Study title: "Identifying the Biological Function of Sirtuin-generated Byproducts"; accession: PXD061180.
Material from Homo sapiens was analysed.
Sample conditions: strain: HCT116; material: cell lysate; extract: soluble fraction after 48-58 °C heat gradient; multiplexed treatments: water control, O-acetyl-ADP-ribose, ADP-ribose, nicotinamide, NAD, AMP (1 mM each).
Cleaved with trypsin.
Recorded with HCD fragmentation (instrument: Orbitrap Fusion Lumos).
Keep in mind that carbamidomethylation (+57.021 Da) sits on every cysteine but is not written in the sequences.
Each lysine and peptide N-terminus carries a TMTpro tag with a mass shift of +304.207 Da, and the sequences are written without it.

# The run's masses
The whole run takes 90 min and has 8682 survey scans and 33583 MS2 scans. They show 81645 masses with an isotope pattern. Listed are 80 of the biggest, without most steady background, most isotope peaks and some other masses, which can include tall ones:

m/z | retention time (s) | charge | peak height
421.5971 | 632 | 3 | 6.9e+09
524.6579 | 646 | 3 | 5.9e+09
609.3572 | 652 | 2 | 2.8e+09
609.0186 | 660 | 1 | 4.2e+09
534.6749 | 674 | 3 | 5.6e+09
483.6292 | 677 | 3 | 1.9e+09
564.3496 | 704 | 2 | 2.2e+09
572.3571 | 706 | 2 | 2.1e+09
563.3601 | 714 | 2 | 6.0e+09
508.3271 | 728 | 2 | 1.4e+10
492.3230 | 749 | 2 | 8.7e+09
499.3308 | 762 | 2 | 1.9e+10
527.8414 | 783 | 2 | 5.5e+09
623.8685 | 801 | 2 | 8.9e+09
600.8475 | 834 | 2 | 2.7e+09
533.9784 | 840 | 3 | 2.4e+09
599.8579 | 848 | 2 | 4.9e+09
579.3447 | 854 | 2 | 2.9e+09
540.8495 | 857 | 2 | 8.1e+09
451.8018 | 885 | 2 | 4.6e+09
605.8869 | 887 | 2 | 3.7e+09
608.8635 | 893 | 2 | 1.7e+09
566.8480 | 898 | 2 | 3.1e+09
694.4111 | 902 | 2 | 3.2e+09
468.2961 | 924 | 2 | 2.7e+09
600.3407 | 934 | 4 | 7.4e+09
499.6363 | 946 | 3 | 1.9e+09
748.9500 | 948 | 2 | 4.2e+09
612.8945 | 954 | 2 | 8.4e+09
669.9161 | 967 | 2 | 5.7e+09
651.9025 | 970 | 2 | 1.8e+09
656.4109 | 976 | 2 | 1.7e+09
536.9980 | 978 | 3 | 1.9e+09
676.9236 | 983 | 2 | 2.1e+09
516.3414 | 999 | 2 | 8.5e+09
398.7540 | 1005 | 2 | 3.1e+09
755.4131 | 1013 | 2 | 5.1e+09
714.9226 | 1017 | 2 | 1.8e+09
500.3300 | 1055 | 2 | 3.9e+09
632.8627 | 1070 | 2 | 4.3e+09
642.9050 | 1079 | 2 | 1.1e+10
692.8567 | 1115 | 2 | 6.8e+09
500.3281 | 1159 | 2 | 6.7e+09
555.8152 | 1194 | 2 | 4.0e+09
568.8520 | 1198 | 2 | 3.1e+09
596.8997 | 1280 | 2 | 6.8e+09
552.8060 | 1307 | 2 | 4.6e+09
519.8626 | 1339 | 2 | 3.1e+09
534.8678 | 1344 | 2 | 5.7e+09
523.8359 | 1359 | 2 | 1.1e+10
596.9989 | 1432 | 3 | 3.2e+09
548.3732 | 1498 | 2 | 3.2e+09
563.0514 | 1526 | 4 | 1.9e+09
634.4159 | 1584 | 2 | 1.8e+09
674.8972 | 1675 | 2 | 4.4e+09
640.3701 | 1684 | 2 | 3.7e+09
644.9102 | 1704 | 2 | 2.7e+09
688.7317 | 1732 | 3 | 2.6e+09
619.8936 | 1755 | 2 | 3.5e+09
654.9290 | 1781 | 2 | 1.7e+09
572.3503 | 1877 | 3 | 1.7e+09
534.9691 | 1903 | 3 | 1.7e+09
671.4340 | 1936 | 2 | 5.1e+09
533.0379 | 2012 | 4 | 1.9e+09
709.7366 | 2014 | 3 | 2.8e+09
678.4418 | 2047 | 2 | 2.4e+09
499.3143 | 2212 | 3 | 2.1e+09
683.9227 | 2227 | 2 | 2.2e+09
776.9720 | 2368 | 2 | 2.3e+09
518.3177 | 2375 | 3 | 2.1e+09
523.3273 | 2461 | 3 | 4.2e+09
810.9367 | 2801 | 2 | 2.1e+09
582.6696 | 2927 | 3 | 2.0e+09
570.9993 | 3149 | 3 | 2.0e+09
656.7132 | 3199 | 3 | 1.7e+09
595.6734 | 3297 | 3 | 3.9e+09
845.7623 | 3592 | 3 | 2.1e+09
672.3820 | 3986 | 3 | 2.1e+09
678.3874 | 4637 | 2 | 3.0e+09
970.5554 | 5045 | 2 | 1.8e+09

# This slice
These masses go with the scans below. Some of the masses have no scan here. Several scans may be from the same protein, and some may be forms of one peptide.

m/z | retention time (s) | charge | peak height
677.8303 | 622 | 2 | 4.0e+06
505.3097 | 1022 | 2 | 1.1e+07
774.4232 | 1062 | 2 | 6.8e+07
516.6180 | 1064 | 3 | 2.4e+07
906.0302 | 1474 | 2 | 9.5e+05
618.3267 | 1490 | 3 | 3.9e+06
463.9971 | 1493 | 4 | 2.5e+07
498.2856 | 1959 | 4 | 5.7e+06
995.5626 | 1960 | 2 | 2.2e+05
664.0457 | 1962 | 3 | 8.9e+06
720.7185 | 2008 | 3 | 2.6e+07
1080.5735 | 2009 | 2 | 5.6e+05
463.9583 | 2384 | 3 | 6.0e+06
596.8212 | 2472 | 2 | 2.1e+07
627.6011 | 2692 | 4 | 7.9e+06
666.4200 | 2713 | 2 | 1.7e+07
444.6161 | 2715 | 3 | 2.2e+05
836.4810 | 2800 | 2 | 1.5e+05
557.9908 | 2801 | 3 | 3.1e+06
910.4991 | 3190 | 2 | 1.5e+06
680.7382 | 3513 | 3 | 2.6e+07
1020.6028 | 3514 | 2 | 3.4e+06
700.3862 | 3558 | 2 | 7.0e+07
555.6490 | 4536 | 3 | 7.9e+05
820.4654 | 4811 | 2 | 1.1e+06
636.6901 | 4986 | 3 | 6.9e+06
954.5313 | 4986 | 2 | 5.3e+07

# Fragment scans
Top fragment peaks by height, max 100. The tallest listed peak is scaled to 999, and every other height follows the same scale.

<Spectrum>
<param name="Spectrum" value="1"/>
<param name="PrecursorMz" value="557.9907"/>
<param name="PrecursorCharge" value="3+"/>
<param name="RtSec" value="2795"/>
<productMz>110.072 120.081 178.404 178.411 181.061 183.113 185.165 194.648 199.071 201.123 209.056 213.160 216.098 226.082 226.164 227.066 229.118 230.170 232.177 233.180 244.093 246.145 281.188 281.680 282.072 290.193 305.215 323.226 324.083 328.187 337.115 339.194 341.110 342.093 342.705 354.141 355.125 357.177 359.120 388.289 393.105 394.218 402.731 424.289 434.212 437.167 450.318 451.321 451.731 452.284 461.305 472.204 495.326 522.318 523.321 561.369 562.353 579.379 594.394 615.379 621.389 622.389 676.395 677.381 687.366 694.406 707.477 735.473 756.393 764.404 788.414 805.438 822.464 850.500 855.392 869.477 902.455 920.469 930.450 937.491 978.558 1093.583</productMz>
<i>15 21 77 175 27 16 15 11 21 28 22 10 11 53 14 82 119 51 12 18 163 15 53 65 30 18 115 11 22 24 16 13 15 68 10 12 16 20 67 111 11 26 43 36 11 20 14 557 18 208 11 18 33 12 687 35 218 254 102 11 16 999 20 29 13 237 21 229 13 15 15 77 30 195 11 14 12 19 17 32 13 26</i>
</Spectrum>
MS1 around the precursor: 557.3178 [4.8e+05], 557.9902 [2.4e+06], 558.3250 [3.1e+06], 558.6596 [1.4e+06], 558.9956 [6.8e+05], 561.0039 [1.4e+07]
Match: FAVLDQDQK (0.99)
Ions assigned: 451.32 y1, 226.16 y1(2+), 579.38 y2, 290.19 y2(2+), 694.41 y3, 822.46 y4, 937.49 y5, 452.28 b1, 523.32 b2, 622.39 b3, 735.47 b4, 850.50 b5, 978.56 b6, 1093.58 b7, 561.37 y2-H2O, 562.35 y2-NH3, 281.68 y2-NH3(2+), 676.40 y3-H2O, 677.38 y3-NH3, 339.19 y3-NH3(2+), 805.44 y4-NH3, 402.73 y4-H2O(2+), 920.47 y5-NH3, 424.29 a1, 495.33 a2, 594.39 a3, 707.48 a4, 185.17 internal VL-CO, 201.12 internal LD-CO, 213.16 internal VL, 216.10 internal DQ-CO, 229.12 internal LD, 244.09 internal DQ, 328.19 internal VLD, 357.18 internal LDQ, 359.12 internal DQD, 472.20 internal LDQD, 120.08 immonium F, 305.22 tag ion

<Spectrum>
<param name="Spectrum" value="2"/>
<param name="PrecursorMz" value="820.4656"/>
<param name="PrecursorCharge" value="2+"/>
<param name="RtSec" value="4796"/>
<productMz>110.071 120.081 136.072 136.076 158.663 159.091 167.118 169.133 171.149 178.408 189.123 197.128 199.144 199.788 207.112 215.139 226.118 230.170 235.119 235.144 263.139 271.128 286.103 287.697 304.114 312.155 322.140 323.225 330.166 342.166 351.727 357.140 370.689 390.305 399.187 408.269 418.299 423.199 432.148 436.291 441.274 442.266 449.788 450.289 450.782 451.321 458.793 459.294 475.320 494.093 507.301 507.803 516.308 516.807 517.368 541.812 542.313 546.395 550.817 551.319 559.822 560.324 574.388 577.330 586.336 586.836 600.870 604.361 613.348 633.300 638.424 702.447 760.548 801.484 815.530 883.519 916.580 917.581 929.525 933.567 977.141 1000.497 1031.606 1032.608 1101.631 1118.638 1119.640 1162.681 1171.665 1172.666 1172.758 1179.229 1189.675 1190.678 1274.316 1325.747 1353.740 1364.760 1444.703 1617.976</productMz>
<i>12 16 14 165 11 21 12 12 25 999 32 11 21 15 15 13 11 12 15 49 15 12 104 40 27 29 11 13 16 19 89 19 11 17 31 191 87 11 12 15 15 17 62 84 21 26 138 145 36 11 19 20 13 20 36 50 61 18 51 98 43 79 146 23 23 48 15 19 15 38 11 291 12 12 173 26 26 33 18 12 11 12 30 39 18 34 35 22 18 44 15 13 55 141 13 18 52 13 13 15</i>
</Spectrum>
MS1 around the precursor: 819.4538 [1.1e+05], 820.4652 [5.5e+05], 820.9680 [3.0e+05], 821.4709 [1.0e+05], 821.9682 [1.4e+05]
Match: IGVQLTDSAYVVA (0.99)
Ions assigned: 189.12 y2, 418.30 b1, 475.32 b2, 574.39 b3, 702.45 b4, 815.53 b5, 916.58 b6, 1031.61 b7, 1118.64 b8, 1189.68 b9, 1171.67 b9-H2O, 390.31 a1, 546.40 a3, 286.10 internal TDS-H2O, 304.11 internal TDS, 312.16 internal LTD-H2O, 322.14 internal SAY, 330.17 internal LTD, 442.27 internal VQLT, 136.08 immonium Y, 1119.64 b8 M+1

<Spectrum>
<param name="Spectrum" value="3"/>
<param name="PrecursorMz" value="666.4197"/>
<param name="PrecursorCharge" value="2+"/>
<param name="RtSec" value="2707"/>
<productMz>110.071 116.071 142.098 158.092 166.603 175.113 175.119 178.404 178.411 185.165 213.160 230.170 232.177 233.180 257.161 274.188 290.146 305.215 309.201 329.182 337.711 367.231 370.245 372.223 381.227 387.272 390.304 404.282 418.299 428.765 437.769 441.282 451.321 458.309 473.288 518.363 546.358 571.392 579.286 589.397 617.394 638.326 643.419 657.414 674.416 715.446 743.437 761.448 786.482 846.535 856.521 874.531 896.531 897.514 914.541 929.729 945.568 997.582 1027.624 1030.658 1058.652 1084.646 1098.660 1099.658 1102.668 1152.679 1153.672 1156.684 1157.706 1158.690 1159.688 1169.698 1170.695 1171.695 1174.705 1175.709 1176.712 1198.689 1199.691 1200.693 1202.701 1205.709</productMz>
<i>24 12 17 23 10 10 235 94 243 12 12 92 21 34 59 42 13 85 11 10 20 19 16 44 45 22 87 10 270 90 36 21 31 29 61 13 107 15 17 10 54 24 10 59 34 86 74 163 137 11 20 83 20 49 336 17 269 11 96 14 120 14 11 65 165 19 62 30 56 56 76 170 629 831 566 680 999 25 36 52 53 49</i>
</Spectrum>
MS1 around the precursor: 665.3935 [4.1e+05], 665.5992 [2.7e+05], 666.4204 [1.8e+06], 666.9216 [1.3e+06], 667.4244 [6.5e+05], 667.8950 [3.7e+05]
Match: LQAGSIAIVR (0.99)
Ions assigned: 175.12 y1, 274.19 y2, 387.27 y3, 458.31 y4, 571.39 y5, 715.45 y7, 786.48 y8, 914.54 y9, 418.30 b1, 546.36 b2, 617.39 b3, 674.42 b4, 761.45 b5, 874.53 b6, 945.57 b7, 1058.65 b8, 158.09 y1-NH3, 257.16 y2-NH3, 370.25 y3-NH3, 441.28 y4-NH3, 896.53 y9-H2O, 897.51 y9-NH3, 743.44 b5-H2O, 856.52 b6-H2O, 390.30 a1, 518.36 a2, 589.40 a3, 846.54 a6, 1030.66 a8, 657.41 p-H2O(2+), 329.18 internal AGSI, 305.22 tag ion

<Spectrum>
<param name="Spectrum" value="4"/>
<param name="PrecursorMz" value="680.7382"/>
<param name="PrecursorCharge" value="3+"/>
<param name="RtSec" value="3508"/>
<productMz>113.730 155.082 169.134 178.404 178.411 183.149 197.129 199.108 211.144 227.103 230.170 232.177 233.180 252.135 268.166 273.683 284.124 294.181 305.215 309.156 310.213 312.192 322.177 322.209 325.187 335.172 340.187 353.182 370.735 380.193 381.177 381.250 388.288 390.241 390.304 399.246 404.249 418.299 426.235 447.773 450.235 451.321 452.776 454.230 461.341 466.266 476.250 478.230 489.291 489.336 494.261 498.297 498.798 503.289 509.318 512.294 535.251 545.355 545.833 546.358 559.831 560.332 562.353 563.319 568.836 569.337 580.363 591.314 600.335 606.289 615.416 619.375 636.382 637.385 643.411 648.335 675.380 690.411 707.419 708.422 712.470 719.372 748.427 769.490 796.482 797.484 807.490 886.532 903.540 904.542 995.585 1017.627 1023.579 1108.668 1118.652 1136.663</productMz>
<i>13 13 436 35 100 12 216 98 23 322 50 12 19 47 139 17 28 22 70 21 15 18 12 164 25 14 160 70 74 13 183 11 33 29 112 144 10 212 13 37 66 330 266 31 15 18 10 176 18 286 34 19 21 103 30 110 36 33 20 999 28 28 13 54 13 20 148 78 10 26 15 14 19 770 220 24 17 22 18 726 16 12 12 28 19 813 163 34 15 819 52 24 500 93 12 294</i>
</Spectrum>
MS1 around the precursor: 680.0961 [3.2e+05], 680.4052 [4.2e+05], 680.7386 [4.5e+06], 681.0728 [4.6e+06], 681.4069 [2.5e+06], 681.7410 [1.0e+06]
Match: LAGPPGPELPVAGEK (0.99)
Ions assigned: 451.32 y1, 580.36 y2, 637.39 y3, 708.42 y4, 807.49 y5, 404.25 y5(2+), 904.54 y6, 452.78 y6(2+), 1017.63 y7, 509.32 y7(2+), 418.30 b1, 489.34 b2, 546.36 b3, 643.41 b4, 797.48 b6, 1023.58 b8, 1136.66 b9, 562.35 y2-H2O, 619.38 y3-H2O, 690.41 y4-H2O, 886.53 y6-H2O, 1118.65 b9-H2O, 390.30 a1, 461.34 a2, 615.42 a4, 769.49 a6, 995.59 a8, 1108.67 a9, 155.08 internal GP, 169.13 internal PV-CO, 183.15 internal LP-CO, 197.13 internal PV, 199.11 internal PE-CO, 211.14 internal LP, 227.10 internal PE, 252.14 internal GPP, 268.17 internal PVA, 284.12 internal GPE, 309.16 internal GPPG, 310.21 internal LPV, 322.18 internal PEL-H2O, 325.19 internal PVAG, 340.19 internal PEL, 381.18 internal PGPE, 381.25 internal LPVA, 454.23 internal PVAGE, 478.23 internal PPGPE, 494.26 internal PGPEL, 591.31 internal PPGPEL, 305.22 tag ion

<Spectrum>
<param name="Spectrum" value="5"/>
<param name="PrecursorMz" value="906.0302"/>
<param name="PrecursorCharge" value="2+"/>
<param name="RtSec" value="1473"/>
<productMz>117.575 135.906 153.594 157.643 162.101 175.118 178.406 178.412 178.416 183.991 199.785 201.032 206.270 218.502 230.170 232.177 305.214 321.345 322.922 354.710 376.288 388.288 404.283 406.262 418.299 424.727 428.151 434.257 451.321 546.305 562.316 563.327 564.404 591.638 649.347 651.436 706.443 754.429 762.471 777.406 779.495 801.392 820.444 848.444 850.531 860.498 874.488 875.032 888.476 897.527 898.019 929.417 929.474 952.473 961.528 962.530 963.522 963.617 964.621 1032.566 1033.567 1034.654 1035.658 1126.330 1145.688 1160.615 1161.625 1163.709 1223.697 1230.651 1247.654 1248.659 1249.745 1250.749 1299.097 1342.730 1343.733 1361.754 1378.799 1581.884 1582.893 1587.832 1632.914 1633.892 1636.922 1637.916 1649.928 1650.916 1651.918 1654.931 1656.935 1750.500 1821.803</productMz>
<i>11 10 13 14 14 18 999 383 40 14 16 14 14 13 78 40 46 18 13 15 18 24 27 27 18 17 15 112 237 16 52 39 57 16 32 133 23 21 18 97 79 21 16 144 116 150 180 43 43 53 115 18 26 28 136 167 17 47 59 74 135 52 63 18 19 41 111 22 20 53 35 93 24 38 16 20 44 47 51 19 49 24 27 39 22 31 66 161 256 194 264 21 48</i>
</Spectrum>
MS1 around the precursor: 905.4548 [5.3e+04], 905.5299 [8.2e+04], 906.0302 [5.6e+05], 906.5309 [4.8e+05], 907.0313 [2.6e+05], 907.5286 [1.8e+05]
Match: EQSQALAQSIK (0.99)
Ions assigned: 451.32 y1, 564.40 y2, 651.44 y3, 779.50 y4, 850.53 y5, 963.62 y6, 1034.65 y7, 1249.75 y9, 434.26 b1, 562.32 b2, 649.35 b3, 777.41 b4, 848.44 b5, 961.53 b6, 1032.57 b7, 1160.62 b8, 1247.65 b9, 762.47 y4-NH3, 1145.69 y8-NH3, 1342.73 b10-H2O, 406.26 a1, 820.44 a5, 305.21 tag ion, 1035.66 y7 M+1

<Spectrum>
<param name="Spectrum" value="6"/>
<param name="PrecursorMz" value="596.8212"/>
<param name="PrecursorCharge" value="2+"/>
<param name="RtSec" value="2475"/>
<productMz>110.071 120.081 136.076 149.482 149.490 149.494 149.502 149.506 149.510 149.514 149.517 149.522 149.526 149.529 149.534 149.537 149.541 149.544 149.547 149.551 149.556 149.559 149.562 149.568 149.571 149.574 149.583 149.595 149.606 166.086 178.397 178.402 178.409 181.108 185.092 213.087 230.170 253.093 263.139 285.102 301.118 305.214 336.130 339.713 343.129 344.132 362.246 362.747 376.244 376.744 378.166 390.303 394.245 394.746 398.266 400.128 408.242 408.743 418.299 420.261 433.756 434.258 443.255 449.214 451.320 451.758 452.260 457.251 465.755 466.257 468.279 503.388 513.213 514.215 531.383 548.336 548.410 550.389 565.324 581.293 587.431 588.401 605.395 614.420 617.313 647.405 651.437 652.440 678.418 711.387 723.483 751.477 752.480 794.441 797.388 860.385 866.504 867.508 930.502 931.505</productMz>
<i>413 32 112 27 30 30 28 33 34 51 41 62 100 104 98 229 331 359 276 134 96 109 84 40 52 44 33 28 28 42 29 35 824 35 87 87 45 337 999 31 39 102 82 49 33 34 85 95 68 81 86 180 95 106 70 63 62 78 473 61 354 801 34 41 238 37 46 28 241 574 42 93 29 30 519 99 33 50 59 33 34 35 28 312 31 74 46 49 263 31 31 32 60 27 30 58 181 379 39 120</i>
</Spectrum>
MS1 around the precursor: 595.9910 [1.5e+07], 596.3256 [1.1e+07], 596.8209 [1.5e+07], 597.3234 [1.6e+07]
Match: IIM(+15.99)HDPF (0.98)
Ions assigned: 166.09 y1, 263.14 y2, 378.17 y3, 418.30 b1, 531.38 b2, 678.42 b3, 408.24 b4(2+), 930.50 b5, 465.76 b5(2+), 614.42 b3-CH4SO, 751.48 b4-CH4SO, 866.50 b5-CH4SO, 390.30 a1, 503.39 a2, 400.13 internal M(+15.99)HD, 513.21 internal IM(+15.99)HD, 110.07 immonium H, 120.08 immonium F, 305.21 tag ion

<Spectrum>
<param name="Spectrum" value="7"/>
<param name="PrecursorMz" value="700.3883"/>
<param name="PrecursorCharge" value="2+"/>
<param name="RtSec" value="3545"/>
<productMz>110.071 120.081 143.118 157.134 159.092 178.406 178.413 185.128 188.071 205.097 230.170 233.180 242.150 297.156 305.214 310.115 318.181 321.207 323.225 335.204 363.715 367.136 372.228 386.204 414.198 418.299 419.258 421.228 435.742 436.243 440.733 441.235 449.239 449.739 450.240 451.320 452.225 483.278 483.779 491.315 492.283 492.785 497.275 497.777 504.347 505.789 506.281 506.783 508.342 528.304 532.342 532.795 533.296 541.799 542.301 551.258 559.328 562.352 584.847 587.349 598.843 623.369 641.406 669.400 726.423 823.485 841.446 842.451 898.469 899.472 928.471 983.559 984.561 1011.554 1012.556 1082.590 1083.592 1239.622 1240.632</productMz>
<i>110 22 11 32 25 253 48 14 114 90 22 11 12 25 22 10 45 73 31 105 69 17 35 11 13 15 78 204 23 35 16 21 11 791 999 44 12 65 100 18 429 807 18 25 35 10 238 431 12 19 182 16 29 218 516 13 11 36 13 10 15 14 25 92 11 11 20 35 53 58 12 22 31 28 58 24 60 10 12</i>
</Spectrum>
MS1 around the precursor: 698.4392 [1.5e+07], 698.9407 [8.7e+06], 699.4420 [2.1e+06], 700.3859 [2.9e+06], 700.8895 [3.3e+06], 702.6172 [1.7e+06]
Match: NLHGDGIALW (0.50) or NLHGDGLAIW (0.50)
Ions assigned (best match): 205.10 y1, 318.18 y2, 559.33 y5, 419.26 b1, 532.34 b2, 669.40 b3, 726.42 b4, 841.45 b5, 421.23 b5(2+), 898.47 b6, 449.74 b6(2+), 1011.55 b7, 506.28 b7(2+), 1082.59 b8, 541.80 b8(2+), 440.73 b6-H2O(2+), 497.28 b7-H2O(2+), 532.80 b8-H2O(2+), 504.35 a2, 641.41 a3, 983.56 a7, 242.15 internal GIA, 310.12 internal HGD, 367.14 internal HGDG, 110.07 immonium H, 159.09 immonium W, 305.21 tag ion, 899.47 b6 M+1

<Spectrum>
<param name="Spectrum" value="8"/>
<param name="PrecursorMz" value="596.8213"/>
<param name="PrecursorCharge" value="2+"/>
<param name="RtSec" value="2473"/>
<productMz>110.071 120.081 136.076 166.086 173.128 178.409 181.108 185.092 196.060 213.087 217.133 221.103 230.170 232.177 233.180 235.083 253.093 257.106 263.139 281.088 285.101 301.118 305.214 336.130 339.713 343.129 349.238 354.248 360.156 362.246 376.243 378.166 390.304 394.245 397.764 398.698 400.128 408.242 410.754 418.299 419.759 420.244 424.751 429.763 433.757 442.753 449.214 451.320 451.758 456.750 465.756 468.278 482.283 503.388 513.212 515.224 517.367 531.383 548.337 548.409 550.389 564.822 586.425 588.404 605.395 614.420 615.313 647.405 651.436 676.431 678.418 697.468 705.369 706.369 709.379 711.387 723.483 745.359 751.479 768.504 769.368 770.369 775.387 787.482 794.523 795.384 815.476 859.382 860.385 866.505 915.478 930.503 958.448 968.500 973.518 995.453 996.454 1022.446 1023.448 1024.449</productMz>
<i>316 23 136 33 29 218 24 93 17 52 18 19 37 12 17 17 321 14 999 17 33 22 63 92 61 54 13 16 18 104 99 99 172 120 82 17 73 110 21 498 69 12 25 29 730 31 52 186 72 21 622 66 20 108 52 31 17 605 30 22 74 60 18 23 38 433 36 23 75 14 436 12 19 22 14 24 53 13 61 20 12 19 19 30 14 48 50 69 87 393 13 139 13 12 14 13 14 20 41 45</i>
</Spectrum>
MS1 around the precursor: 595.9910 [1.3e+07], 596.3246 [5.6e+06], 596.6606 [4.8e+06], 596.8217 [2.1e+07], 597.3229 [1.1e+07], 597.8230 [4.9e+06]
Same precursor as scan 6 and at about the same time. Shared peaks include that scan's b2, b3, b4(2+), b5, b5(2+), y1, y2 and y3.
Match: IIM(+15.99)HDPF (0.99)
Ions assigned: 166.09 y1, 263.14 y2, 378.17 y3, 515.22 y4, 418.30 b1, 531.38 b2, 678.42 b3, 815.48 b4, 408.24 b4(2+), 930.50 b5, 465.76 b5(2+), 360.16 y3-H2O, 614.42 b3-CH4SO, 751.48 b4-CH4SO, 866.51 b5-CH4SO, 456.75 b5-H2O(2+), 390.30 a1, 503.39 a2, 787.48 a4, 564.82 p-CH4SO(2+), 185.09 internal DP-CO, 213.09 internal DP, 253.09 internal HD, 257.11 internal M(+15.99)H-CO, 285.10 internal M(+15.99)H, 400.13 internal M(+15.99)HD, 513.21 internal IM(+15.99)HD, 110.07 immonium H, 120.08 immonium F, 305.21 tag ion

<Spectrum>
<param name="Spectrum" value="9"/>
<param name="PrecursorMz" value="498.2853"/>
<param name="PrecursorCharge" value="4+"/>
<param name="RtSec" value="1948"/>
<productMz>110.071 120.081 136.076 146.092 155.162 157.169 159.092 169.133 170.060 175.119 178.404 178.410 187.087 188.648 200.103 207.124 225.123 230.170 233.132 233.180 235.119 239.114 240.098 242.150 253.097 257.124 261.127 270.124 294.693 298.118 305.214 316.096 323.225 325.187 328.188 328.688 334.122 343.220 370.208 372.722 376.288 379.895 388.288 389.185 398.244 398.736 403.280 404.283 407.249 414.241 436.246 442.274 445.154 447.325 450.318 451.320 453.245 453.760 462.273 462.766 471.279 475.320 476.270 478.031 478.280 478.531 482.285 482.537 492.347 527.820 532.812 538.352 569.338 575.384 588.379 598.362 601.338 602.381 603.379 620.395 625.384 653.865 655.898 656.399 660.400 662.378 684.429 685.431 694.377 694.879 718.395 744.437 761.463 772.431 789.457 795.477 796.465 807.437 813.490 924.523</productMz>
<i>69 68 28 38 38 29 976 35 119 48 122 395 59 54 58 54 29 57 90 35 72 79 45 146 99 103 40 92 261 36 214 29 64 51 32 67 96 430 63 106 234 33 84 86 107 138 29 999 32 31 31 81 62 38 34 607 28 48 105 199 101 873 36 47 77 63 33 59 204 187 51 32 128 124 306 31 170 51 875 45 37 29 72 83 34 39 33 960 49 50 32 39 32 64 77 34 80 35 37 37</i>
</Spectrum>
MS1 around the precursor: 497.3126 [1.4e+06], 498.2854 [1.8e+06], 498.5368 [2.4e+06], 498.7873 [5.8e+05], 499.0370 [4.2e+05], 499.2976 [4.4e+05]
Match: VAQWM(+15.99)IQQPHK (0.99)
Ions assigned: 451.32 y1, 588.38 y2, 294.69 y2(2+), 685.43 y3, 343.22 y3(2+), 813.49 y4, 407.25 y4(2+), 471.28 y5(2+), 527.82 y6(2+), 601.34 y7(2+), 694.38 y8(2+), 404.28 b1, 475.32 b2, 603.38 b3, 789.46 b4, 795.48 y4-H2O, 796.47 y4-NH3, 398.74 y4-NH3(2+), 924.52 y5-NH3, 462.77 y5-NH3(2+), 569.34 y7-CH4SO(2+), 662.38 y8-CH4SO(2+), 772.43 b4-NH3, 376.29 a1, 447.33 a2, 575.38 a3, 761.46 a4, 482.29 p-CH4SO(4+), 200.10 internal AQ, 207.12 internal PH-CO, 233.13 internal M(+15.99)I-CO, 235.12 internal PH, 242.15 internal IQ, 257.12 internal QQ, 261.13 internal M(+15.99)I, 334.12 internal WM(+15.99), 370.21 internal IQQ, 389.19 internal M(+15.99)IQ, 110.07 immonium H, 159.09 immonium W, 305.21 tag ion, 482.54 p-CH4SO(4+) M+1, 694.88 y8(2+) M+1

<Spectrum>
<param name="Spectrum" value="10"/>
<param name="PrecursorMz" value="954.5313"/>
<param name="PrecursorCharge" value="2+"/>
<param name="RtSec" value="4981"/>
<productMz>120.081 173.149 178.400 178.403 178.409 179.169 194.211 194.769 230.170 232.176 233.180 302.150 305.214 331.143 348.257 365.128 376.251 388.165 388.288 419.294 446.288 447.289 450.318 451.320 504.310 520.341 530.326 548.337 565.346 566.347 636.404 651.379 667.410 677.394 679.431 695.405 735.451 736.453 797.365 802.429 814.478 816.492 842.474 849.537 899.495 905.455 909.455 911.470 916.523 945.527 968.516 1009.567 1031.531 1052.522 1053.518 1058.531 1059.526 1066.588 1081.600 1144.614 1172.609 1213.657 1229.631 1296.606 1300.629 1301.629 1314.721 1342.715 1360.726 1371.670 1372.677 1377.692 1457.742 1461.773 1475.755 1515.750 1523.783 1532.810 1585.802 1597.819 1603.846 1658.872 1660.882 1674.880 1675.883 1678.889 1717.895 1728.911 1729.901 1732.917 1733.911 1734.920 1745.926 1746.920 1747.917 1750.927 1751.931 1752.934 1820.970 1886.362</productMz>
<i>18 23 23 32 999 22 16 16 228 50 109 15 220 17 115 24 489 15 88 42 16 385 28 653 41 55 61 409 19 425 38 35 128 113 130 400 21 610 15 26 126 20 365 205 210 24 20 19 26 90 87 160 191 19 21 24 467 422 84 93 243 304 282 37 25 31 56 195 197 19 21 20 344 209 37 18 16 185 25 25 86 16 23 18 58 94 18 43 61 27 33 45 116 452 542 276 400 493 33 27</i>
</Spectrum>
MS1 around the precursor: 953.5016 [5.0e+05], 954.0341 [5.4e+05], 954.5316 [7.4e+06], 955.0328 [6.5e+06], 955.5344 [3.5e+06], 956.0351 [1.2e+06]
Match: AATFFGCIGIDK (0.99)
Ions assigned: 451.32 y1, 566.35 y2, 679.43 y3, 736.45 y4, 849.54 y5, 1009.57 y6, 1066.59 y7, 1213.66 y8, 1360.73 y9, 1461.77 y10, 1532.81 y11, 376.25 b1, 447.29 b2, 548.34 b3, 695.41 b4, 842.47 b5, 899.50 b6, 1059.53 b7, 1172.61 b8, 1229.63 b9, 1342.72 b10, 1457.74 b11, 530.33 b3-H2O, 677.39 b4-H2O, 348.26 a1, 419.29 a2, 520.34 a3, 667.41 a4, 814.48 a5, 1031.53 a7, 1144.61 a8, 1314.72 a10, 945.53 p-H2O(2+), 331.14 internal GCI, 365.13 internal FGC, 388.17 internal GCIG, 120.08 immonium F, 305.21 tag ion

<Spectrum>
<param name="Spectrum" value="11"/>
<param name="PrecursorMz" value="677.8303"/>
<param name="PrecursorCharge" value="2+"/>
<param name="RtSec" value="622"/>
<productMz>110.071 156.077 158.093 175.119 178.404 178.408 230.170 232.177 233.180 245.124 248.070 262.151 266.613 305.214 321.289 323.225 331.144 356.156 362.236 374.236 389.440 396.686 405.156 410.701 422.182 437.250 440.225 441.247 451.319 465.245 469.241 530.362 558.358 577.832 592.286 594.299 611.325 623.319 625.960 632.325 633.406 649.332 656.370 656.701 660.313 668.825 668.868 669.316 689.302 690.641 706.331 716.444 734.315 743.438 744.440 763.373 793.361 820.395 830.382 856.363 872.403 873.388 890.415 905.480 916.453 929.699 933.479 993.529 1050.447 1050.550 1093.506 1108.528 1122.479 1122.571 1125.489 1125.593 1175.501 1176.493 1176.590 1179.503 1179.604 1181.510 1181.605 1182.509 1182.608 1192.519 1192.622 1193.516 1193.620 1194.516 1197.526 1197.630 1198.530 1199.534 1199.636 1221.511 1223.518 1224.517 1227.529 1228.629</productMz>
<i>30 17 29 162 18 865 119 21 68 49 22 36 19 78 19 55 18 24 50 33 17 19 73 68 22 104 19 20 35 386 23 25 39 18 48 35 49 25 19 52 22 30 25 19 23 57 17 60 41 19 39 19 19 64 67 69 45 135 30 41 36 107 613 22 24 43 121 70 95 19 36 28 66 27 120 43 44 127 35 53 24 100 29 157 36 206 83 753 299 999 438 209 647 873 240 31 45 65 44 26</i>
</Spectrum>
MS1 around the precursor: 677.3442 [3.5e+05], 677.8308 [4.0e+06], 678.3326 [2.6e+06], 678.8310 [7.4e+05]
Match: CPSNGLCSR (0.99)
Ions assigned: 175.12 y1, 262.15 y2, 422.18 y3, 592.29 y5, 706.33 y6, 793.36 y7, 890.42 y8, 465.25 b1, 649.33 b3, 763.37 b4, 820.40 b5, 933.48 b6, 1093.51 b7, 158.09 y1-NH3, 245.12 y2-NH3, 405.16 y3-NH3, 689.30 y6-NH3, 872.40 y8-H2O, 873.39 y8-NH3, 916.45 b6-NH3, 437.25 a1, 905.48 a6, 668.83 p-H2O(2+), 669.32 p-NH3(2+), 331.14 internal GLC, 356.16 internal PSNG, 469.24 internal PSNGL, 305.21 tag ion

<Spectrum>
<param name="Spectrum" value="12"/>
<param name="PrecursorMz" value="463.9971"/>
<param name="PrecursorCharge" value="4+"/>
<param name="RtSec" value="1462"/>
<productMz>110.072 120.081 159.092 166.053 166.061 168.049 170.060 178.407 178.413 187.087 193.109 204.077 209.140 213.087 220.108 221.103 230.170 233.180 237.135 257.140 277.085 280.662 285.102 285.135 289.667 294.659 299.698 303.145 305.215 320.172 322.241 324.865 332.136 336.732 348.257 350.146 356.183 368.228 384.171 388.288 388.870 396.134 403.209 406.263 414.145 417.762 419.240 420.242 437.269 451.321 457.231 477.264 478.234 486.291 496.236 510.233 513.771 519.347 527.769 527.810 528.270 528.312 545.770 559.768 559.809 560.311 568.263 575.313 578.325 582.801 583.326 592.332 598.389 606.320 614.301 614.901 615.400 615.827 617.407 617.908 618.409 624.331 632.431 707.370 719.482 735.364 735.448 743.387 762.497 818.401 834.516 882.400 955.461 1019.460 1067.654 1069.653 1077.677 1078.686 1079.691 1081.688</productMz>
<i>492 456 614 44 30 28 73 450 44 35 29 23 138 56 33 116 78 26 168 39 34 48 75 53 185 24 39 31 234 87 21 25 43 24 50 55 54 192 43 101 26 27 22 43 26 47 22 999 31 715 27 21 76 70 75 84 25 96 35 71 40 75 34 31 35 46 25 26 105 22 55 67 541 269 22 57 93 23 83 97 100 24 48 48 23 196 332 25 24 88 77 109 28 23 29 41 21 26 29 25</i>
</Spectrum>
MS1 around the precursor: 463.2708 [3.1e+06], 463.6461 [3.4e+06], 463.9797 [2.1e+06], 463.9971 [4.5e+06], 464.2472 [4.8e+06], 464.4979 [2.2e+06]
Match: DWEM(+15.99)HVHFK (0.99)
Ions assigned: 451.32 y1, 598.39 y2, 299.70 y2(2+), 735.45 y3, 368.23 y3(2+), 834.52 y4, 417.76 y4(2+), 486.29 y5(2+), 559.81 y6(2+), 624.33 y7(2+), 420.24 b1, 606.32 b2, 735.36 b3, 882.40 b4, 1019.46 b5, 510.23 b5(2+), 559.77 b6(2+), 527.81 y6-CH4SO(2+), 592.33 y7-CH4SO(2+), 818.40 b4-CH4SO, 955.46 b5-CH4SO, 578.33 a2, 707.37 a3, 209.14 internal HV-CO, 237.14 internal HV, 257.14 internal HF-CO, 277.09 internal EM(+15.99), 285.10 internal M(+15.99)H, 285.14 internal HF, 384.17 internal M(+15.99)HV, 396.13 internal EM(+15.99)H-H2O, 414.15 internal EM(+15.99)H, 110.07 immonium H, 120.08 immonium F, 159.09 immonium W, 305.22 tag ion, 528.31 y6-CH4SO(2+) M+1, 560.31 y6(2+) M+1

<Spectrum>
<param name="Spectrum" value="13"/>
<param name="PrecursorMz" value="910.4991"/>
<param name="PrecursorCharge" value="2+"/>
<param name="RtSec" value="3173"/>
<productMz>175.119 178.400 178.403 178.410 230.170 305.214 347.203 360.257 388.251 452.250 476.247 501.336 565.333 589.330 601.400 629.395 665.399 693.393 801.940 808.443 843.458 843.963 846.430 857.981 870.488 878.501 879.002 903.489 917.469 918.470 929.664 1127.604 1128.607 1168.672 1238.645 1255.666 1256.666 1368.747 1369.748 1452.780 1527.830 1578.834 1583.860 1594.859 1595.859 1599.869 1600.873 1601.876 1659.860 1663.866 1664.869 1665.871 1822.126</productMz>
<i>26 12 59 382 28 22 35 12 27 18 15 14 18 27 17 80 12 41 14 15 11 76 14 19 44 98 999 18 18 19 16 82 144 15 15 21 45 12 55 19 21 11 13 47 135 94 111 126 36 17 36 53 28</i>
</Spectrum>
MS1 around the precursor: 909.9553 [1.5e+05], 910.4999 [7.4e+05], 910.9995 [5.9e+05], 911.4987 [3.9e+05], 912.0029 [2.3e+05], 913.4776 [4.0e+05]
Match: M(+15.99)LQPLAQELEATR (0.90)
Ions assigned: 175.12 y1, 347.20 y3, 476.25 y4, 589.33 y5, 846.43 y7, 917.47 y8, 1127.60 y10, 1255.67 y11, 1368.75 y12, 452.25 b1, 565.33 b2, 693.39 b3, 1238.65 y11-NH3, 501.34 b2-CH4SO, 629.40 b3-CH4SO, 665.40 a3, 878.50 p-CH4SO(2+), 305.21 tag ion, 918.47 y8 M+1

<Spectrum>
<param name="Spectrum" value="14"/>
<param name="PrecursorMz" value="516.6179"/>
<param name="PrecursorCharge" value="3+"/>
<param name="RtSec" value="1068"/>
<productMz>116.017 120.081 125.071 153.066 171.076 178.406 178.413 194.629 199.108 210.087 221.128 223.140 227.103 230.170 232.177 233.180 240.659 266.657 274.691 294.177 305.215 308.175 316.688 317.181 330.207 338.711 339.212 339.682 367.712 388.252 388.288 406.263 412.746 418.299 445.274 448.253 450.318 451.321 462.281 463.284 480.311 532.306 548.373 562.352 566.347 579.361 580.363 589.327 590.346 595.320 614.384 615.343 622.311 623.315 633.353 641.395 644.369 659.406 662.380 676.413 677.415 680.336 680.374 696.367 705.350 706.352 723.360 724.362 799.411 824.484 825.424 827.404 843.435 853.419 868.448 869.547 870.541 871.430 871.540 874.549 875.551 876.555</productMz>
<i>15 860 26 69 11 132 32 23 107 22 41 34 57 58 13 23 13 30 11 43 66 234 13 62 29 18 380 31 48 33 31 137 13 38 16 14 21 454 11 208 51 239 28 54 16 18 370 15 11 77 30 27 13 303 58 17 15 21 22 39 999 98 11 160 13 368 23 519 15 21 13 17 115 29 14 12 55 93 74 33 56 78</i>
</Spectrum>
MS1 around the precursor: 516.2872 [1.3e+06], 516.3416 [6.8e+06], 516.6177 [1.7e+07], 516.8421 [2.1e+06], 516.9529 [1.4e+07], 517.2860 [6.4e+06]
Match: TGCTFPEK (0.99)
Ions assigned: 451.32 y1, 580.36 y2, 677.42 y3, 339.21 y3(2+), 824.48 y4, 412.75 y4(2+), 406.26 b1, 463.28 b2, 623.32 b3, 724.36 b4, 871.43 b5, 562.35 y2-H2O, 659.41 y3-H2O, 330.21 y3-H2O(2+), 445.27 b2-H2O, 706.35 b4-H2O, 853.42 b5-H2O, 595.32 a3, 696.37 a4, 843.44 a5, 199.11 internal PE-CO, 227.10 internal PE, 120.08 immonium F, 305.22 tag ion

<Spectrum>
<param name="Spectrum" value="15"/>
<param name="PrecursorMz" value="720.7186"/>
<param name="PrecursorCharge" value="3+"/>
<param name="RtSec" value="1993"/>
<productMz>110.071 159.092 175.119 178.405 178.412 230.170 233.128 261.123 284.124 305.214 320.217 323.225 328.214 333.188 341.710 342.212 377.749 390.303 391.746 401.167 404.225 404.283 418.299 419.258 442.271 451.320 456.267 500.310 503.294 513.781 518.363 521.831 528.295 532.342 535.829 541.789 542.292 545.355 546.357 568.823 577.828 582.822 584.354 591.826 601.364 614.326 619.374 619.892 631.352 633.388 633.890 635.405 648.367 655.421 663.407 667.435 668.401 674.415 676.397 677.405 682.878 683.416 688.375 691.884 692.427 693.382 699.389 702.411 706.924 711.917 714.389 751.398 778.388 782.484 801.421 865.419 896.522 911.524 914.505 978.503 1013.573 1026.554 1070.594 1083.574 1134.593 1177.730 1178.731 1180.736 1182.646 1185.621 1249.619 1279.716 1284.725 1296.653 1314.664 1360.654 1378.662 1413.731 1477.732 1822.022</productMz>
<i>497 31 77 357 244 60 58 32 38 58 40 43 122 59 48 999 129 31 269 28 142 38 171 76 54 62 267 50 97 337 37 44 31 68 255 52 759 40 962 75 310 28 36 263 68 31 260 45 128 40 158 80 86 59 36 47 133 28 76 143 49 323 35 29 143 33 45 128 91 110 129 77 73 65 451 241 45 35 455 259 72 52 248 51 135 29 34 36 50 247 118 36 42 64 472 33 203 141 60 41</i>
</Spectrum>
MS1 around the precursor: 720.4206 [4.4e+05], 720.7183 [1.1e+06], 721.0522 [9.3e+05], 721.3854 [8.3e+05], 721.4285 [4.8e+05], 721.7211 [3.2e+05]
Match: LQHVEDGVLSM(+15.99)QVASAR (0.99)
Ions assigned: 175.12 y1, 333.19 y3, 404.23 y4, 503.29 y5, 631.35 y6, 778.39 y7, 865.42 y8, 978.50 y9, 1134.59 y11, 1249.62 y12, 1378.66 y13, 1477.73 y14, 418.30 b1, 546.36 b2, 683.42 b3, 342.21 b3(2+), 782.48 b4, 391.75 b4(2+), 911.52 b5, 456.27 b5(2+), 1026.55 b6, 513.78 b6(2+), 1083.57 b7, 542.29 b7(2+), 1182.65 b8, 591.83 b8(2+), 648.37 b9(2+), 691.88 b10(2+), 614.33 y6-NH3, 714.39 y7-CH4SO, 801.42 y8-CH4SO, 914.51 y9-CH4SO, 1013.57 y10-CH4SO, 1070.59 y11-CH4SO, 1185.62 y12-CH4SO, 1314.66 y13-CH4SO, 1360.65 y13-H2O, 1413.73 y14-CH4SO, 582.82 b8-H2O(2+), 682.88 b10-H2O(2+), 390.30 a1, 518.36 a2, 655.42 a3, 699.39 p-CH4SO(3+), 401.17 internal VEDG, 110.07 immonium H, 305.21 tag ion

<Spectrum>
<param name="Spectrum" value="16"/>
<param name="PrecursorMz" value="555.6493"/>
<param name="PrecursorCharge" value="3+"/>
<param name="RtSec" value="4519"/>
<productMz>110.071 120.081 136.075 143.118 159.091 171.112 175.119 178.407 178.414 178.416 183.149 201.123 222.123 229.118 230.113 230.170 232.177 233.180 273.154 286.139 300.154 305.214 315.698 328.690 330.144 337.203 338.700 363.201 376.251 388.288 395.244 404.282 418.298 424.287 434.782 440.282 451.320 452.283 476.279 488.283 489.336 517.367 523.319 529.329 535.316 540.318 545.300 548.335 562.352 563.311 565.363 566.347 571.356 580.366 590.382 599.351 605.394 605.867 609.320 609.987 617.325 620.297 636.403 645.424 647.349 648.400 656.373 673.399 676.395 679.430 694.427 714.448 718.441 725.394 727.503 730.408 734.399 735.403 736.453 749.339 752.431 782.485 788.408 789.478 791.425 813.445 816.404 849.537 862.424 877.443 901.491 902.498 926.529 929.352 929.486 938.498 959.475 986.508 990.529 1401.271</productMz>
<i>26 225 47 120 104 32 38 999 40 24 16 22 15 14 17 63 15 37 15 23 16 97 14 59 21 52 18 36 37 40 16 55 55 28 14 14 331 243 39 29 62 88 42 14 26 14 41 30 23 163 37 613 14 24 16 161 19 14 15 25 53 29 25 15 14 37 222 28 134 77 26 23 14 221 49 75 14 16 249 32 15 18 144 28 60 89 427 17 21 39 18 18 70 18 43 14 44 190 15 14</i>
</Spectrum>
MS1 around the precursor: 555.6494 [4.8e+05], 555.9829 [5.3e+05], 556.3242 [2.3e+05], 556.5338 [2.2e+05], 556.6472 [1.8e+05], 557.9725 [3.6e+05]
Relative to scan 10, the neutral mass is about 243.12 Da lighter. Shared peaks include scan 10's y1, y2, y3, y4 and y5. Moved by the same mass: scan 10's b4 to 452.28 (b1 here), b5 to 599.35 (b2 here), b6 to 656.37 (b3 here), b7 to 816.40 (b4 here), b8 to 929.49 (b5 here).
Match: FFGCIGIDK (0.99)
Ions assigned: 451.32 y1, 566.35 y2, 679.43 y3, 736.45 y4, 849.54 y5, 452.28 b1, 599.35 b2, 656.37 b3, 816.40 b4, 929.49 b5, 986.51 b6, 548.34 y2-H2O, 718.44 y4-H2O, 424.29 a1, 571.36 a2, 788.41 a4, 901.49 a5, 143.12 internal IG-CO, 171.11 internal IG, 201.12 internal ID-CO, 229.12 internal ID, 286.14 internal GID, 120.08 immonium F, 305.21 tag ion, 902.50 a5 M+1

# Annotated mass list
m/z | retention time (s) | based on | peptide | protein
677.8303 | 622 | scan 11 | CPSNGLCSR | TM2D3
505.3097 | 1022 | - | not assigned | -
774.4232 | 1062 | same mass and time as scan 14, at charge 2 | TGCTFPEK | ADK
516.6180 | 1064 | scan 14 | TGCTFPEK | ADK
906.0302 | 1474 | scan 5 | EQSQALAQSIK | TM2D3
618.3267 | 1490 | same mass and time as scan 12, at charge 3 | DWEM(+15.99)HVHFK | LMAN2
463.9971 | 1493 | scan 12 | DWEM(+15.99)HVHFK | LMAN2
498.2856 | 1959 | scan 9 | VAQWM(+15.99)IQQPHK | ADK
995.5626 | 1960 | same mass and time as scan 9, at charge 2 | VAQWM(+15.99)IQQPHK | ADK
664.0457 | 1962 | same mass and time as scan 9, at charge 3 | VAQWM(+15.99)IQQPHK | ADK
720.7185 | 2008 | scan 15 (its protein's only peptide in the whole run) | LQHVEDGVLSM(+15.99)QVASAR | CKAP4 (rests on one peptide)
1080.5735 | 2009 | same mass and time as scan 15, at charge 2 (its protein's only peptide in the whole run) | LQHVEDGVLSM(+15.99)QVASAR | CKAP4 (rests on one peptide)
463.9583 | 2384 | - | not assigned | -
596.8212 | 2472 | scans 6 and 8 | IIM(+15.99)HDPF | PCK2 (or a close relative)
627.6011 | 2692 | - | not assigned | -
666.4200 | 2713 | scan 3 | LQAGSIAIVR | MLKL
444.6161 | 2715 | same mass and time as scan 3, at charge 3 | LQAGSIAIVR | MLKL
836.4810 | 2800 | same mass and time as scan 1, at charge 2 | FAVLDQDQK | ADK
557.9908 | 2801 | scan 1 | FAVLDQDQK | ADK
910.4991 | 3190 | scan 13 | M(+15.99)LQPLAQELEATR | FYCO1
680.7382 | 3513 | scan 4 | LAGPPGPELPVAGEK | FYCO1
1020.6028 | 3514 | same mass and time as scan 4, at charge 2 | LAGPPGPELPVAGEK | FYCO1
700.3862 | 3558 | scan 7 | NLHGDGIALW (I or L uncertain) | LMAN2 (or a close relative)
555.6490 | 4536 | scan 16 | FFGCIGIDK | ADK
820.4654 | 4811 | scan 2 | IGVQLTDSAYVVA | PCK2
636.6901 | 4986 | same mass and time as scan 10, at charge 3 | AATFFGCIGIDK | ADK
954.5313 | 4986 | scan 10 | AATFFGCIGIDK | ADK

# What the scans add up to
- Scans 1, 9, 10, 14 and 16: 5 peptides of Adenosine kinase (ADK, P55263). These scans cover residues 89-111, 299-307 and 351-358 of its 362 residues.
- Scans 2, 6 and 8: 2 peptides of Phosphoenolpyruvate carboxykinase [GTP], mitochondrial (PCK2, Q16822). These scans cover residues 174-186 and 492-498 of its 640 residues. 1 of the peptides could also come from a close relative.
- Scans 4 and 13: 2 peptides of FYVE and coiled-coil domain-containing protein 1 (FYCO1, Q9BQS8). These scans cover residues 343-355 and 556-570 of its 1478 residues.
- Scans 5 and 11: 2 peptides of TM2 domain-containing protein 3 (TM2D3, Q9BRN9). These scans cover residues 31-41 and 68-76 of its 247 residues.
- Scans 7 and 12: 2 peptides of Vesicular integral-membrane protein VIP36 (LMAN2, Q12907). These scans cover residues 111-119 and 127-136 of its 356 residues. 1 of the peptides could also come from a close relative.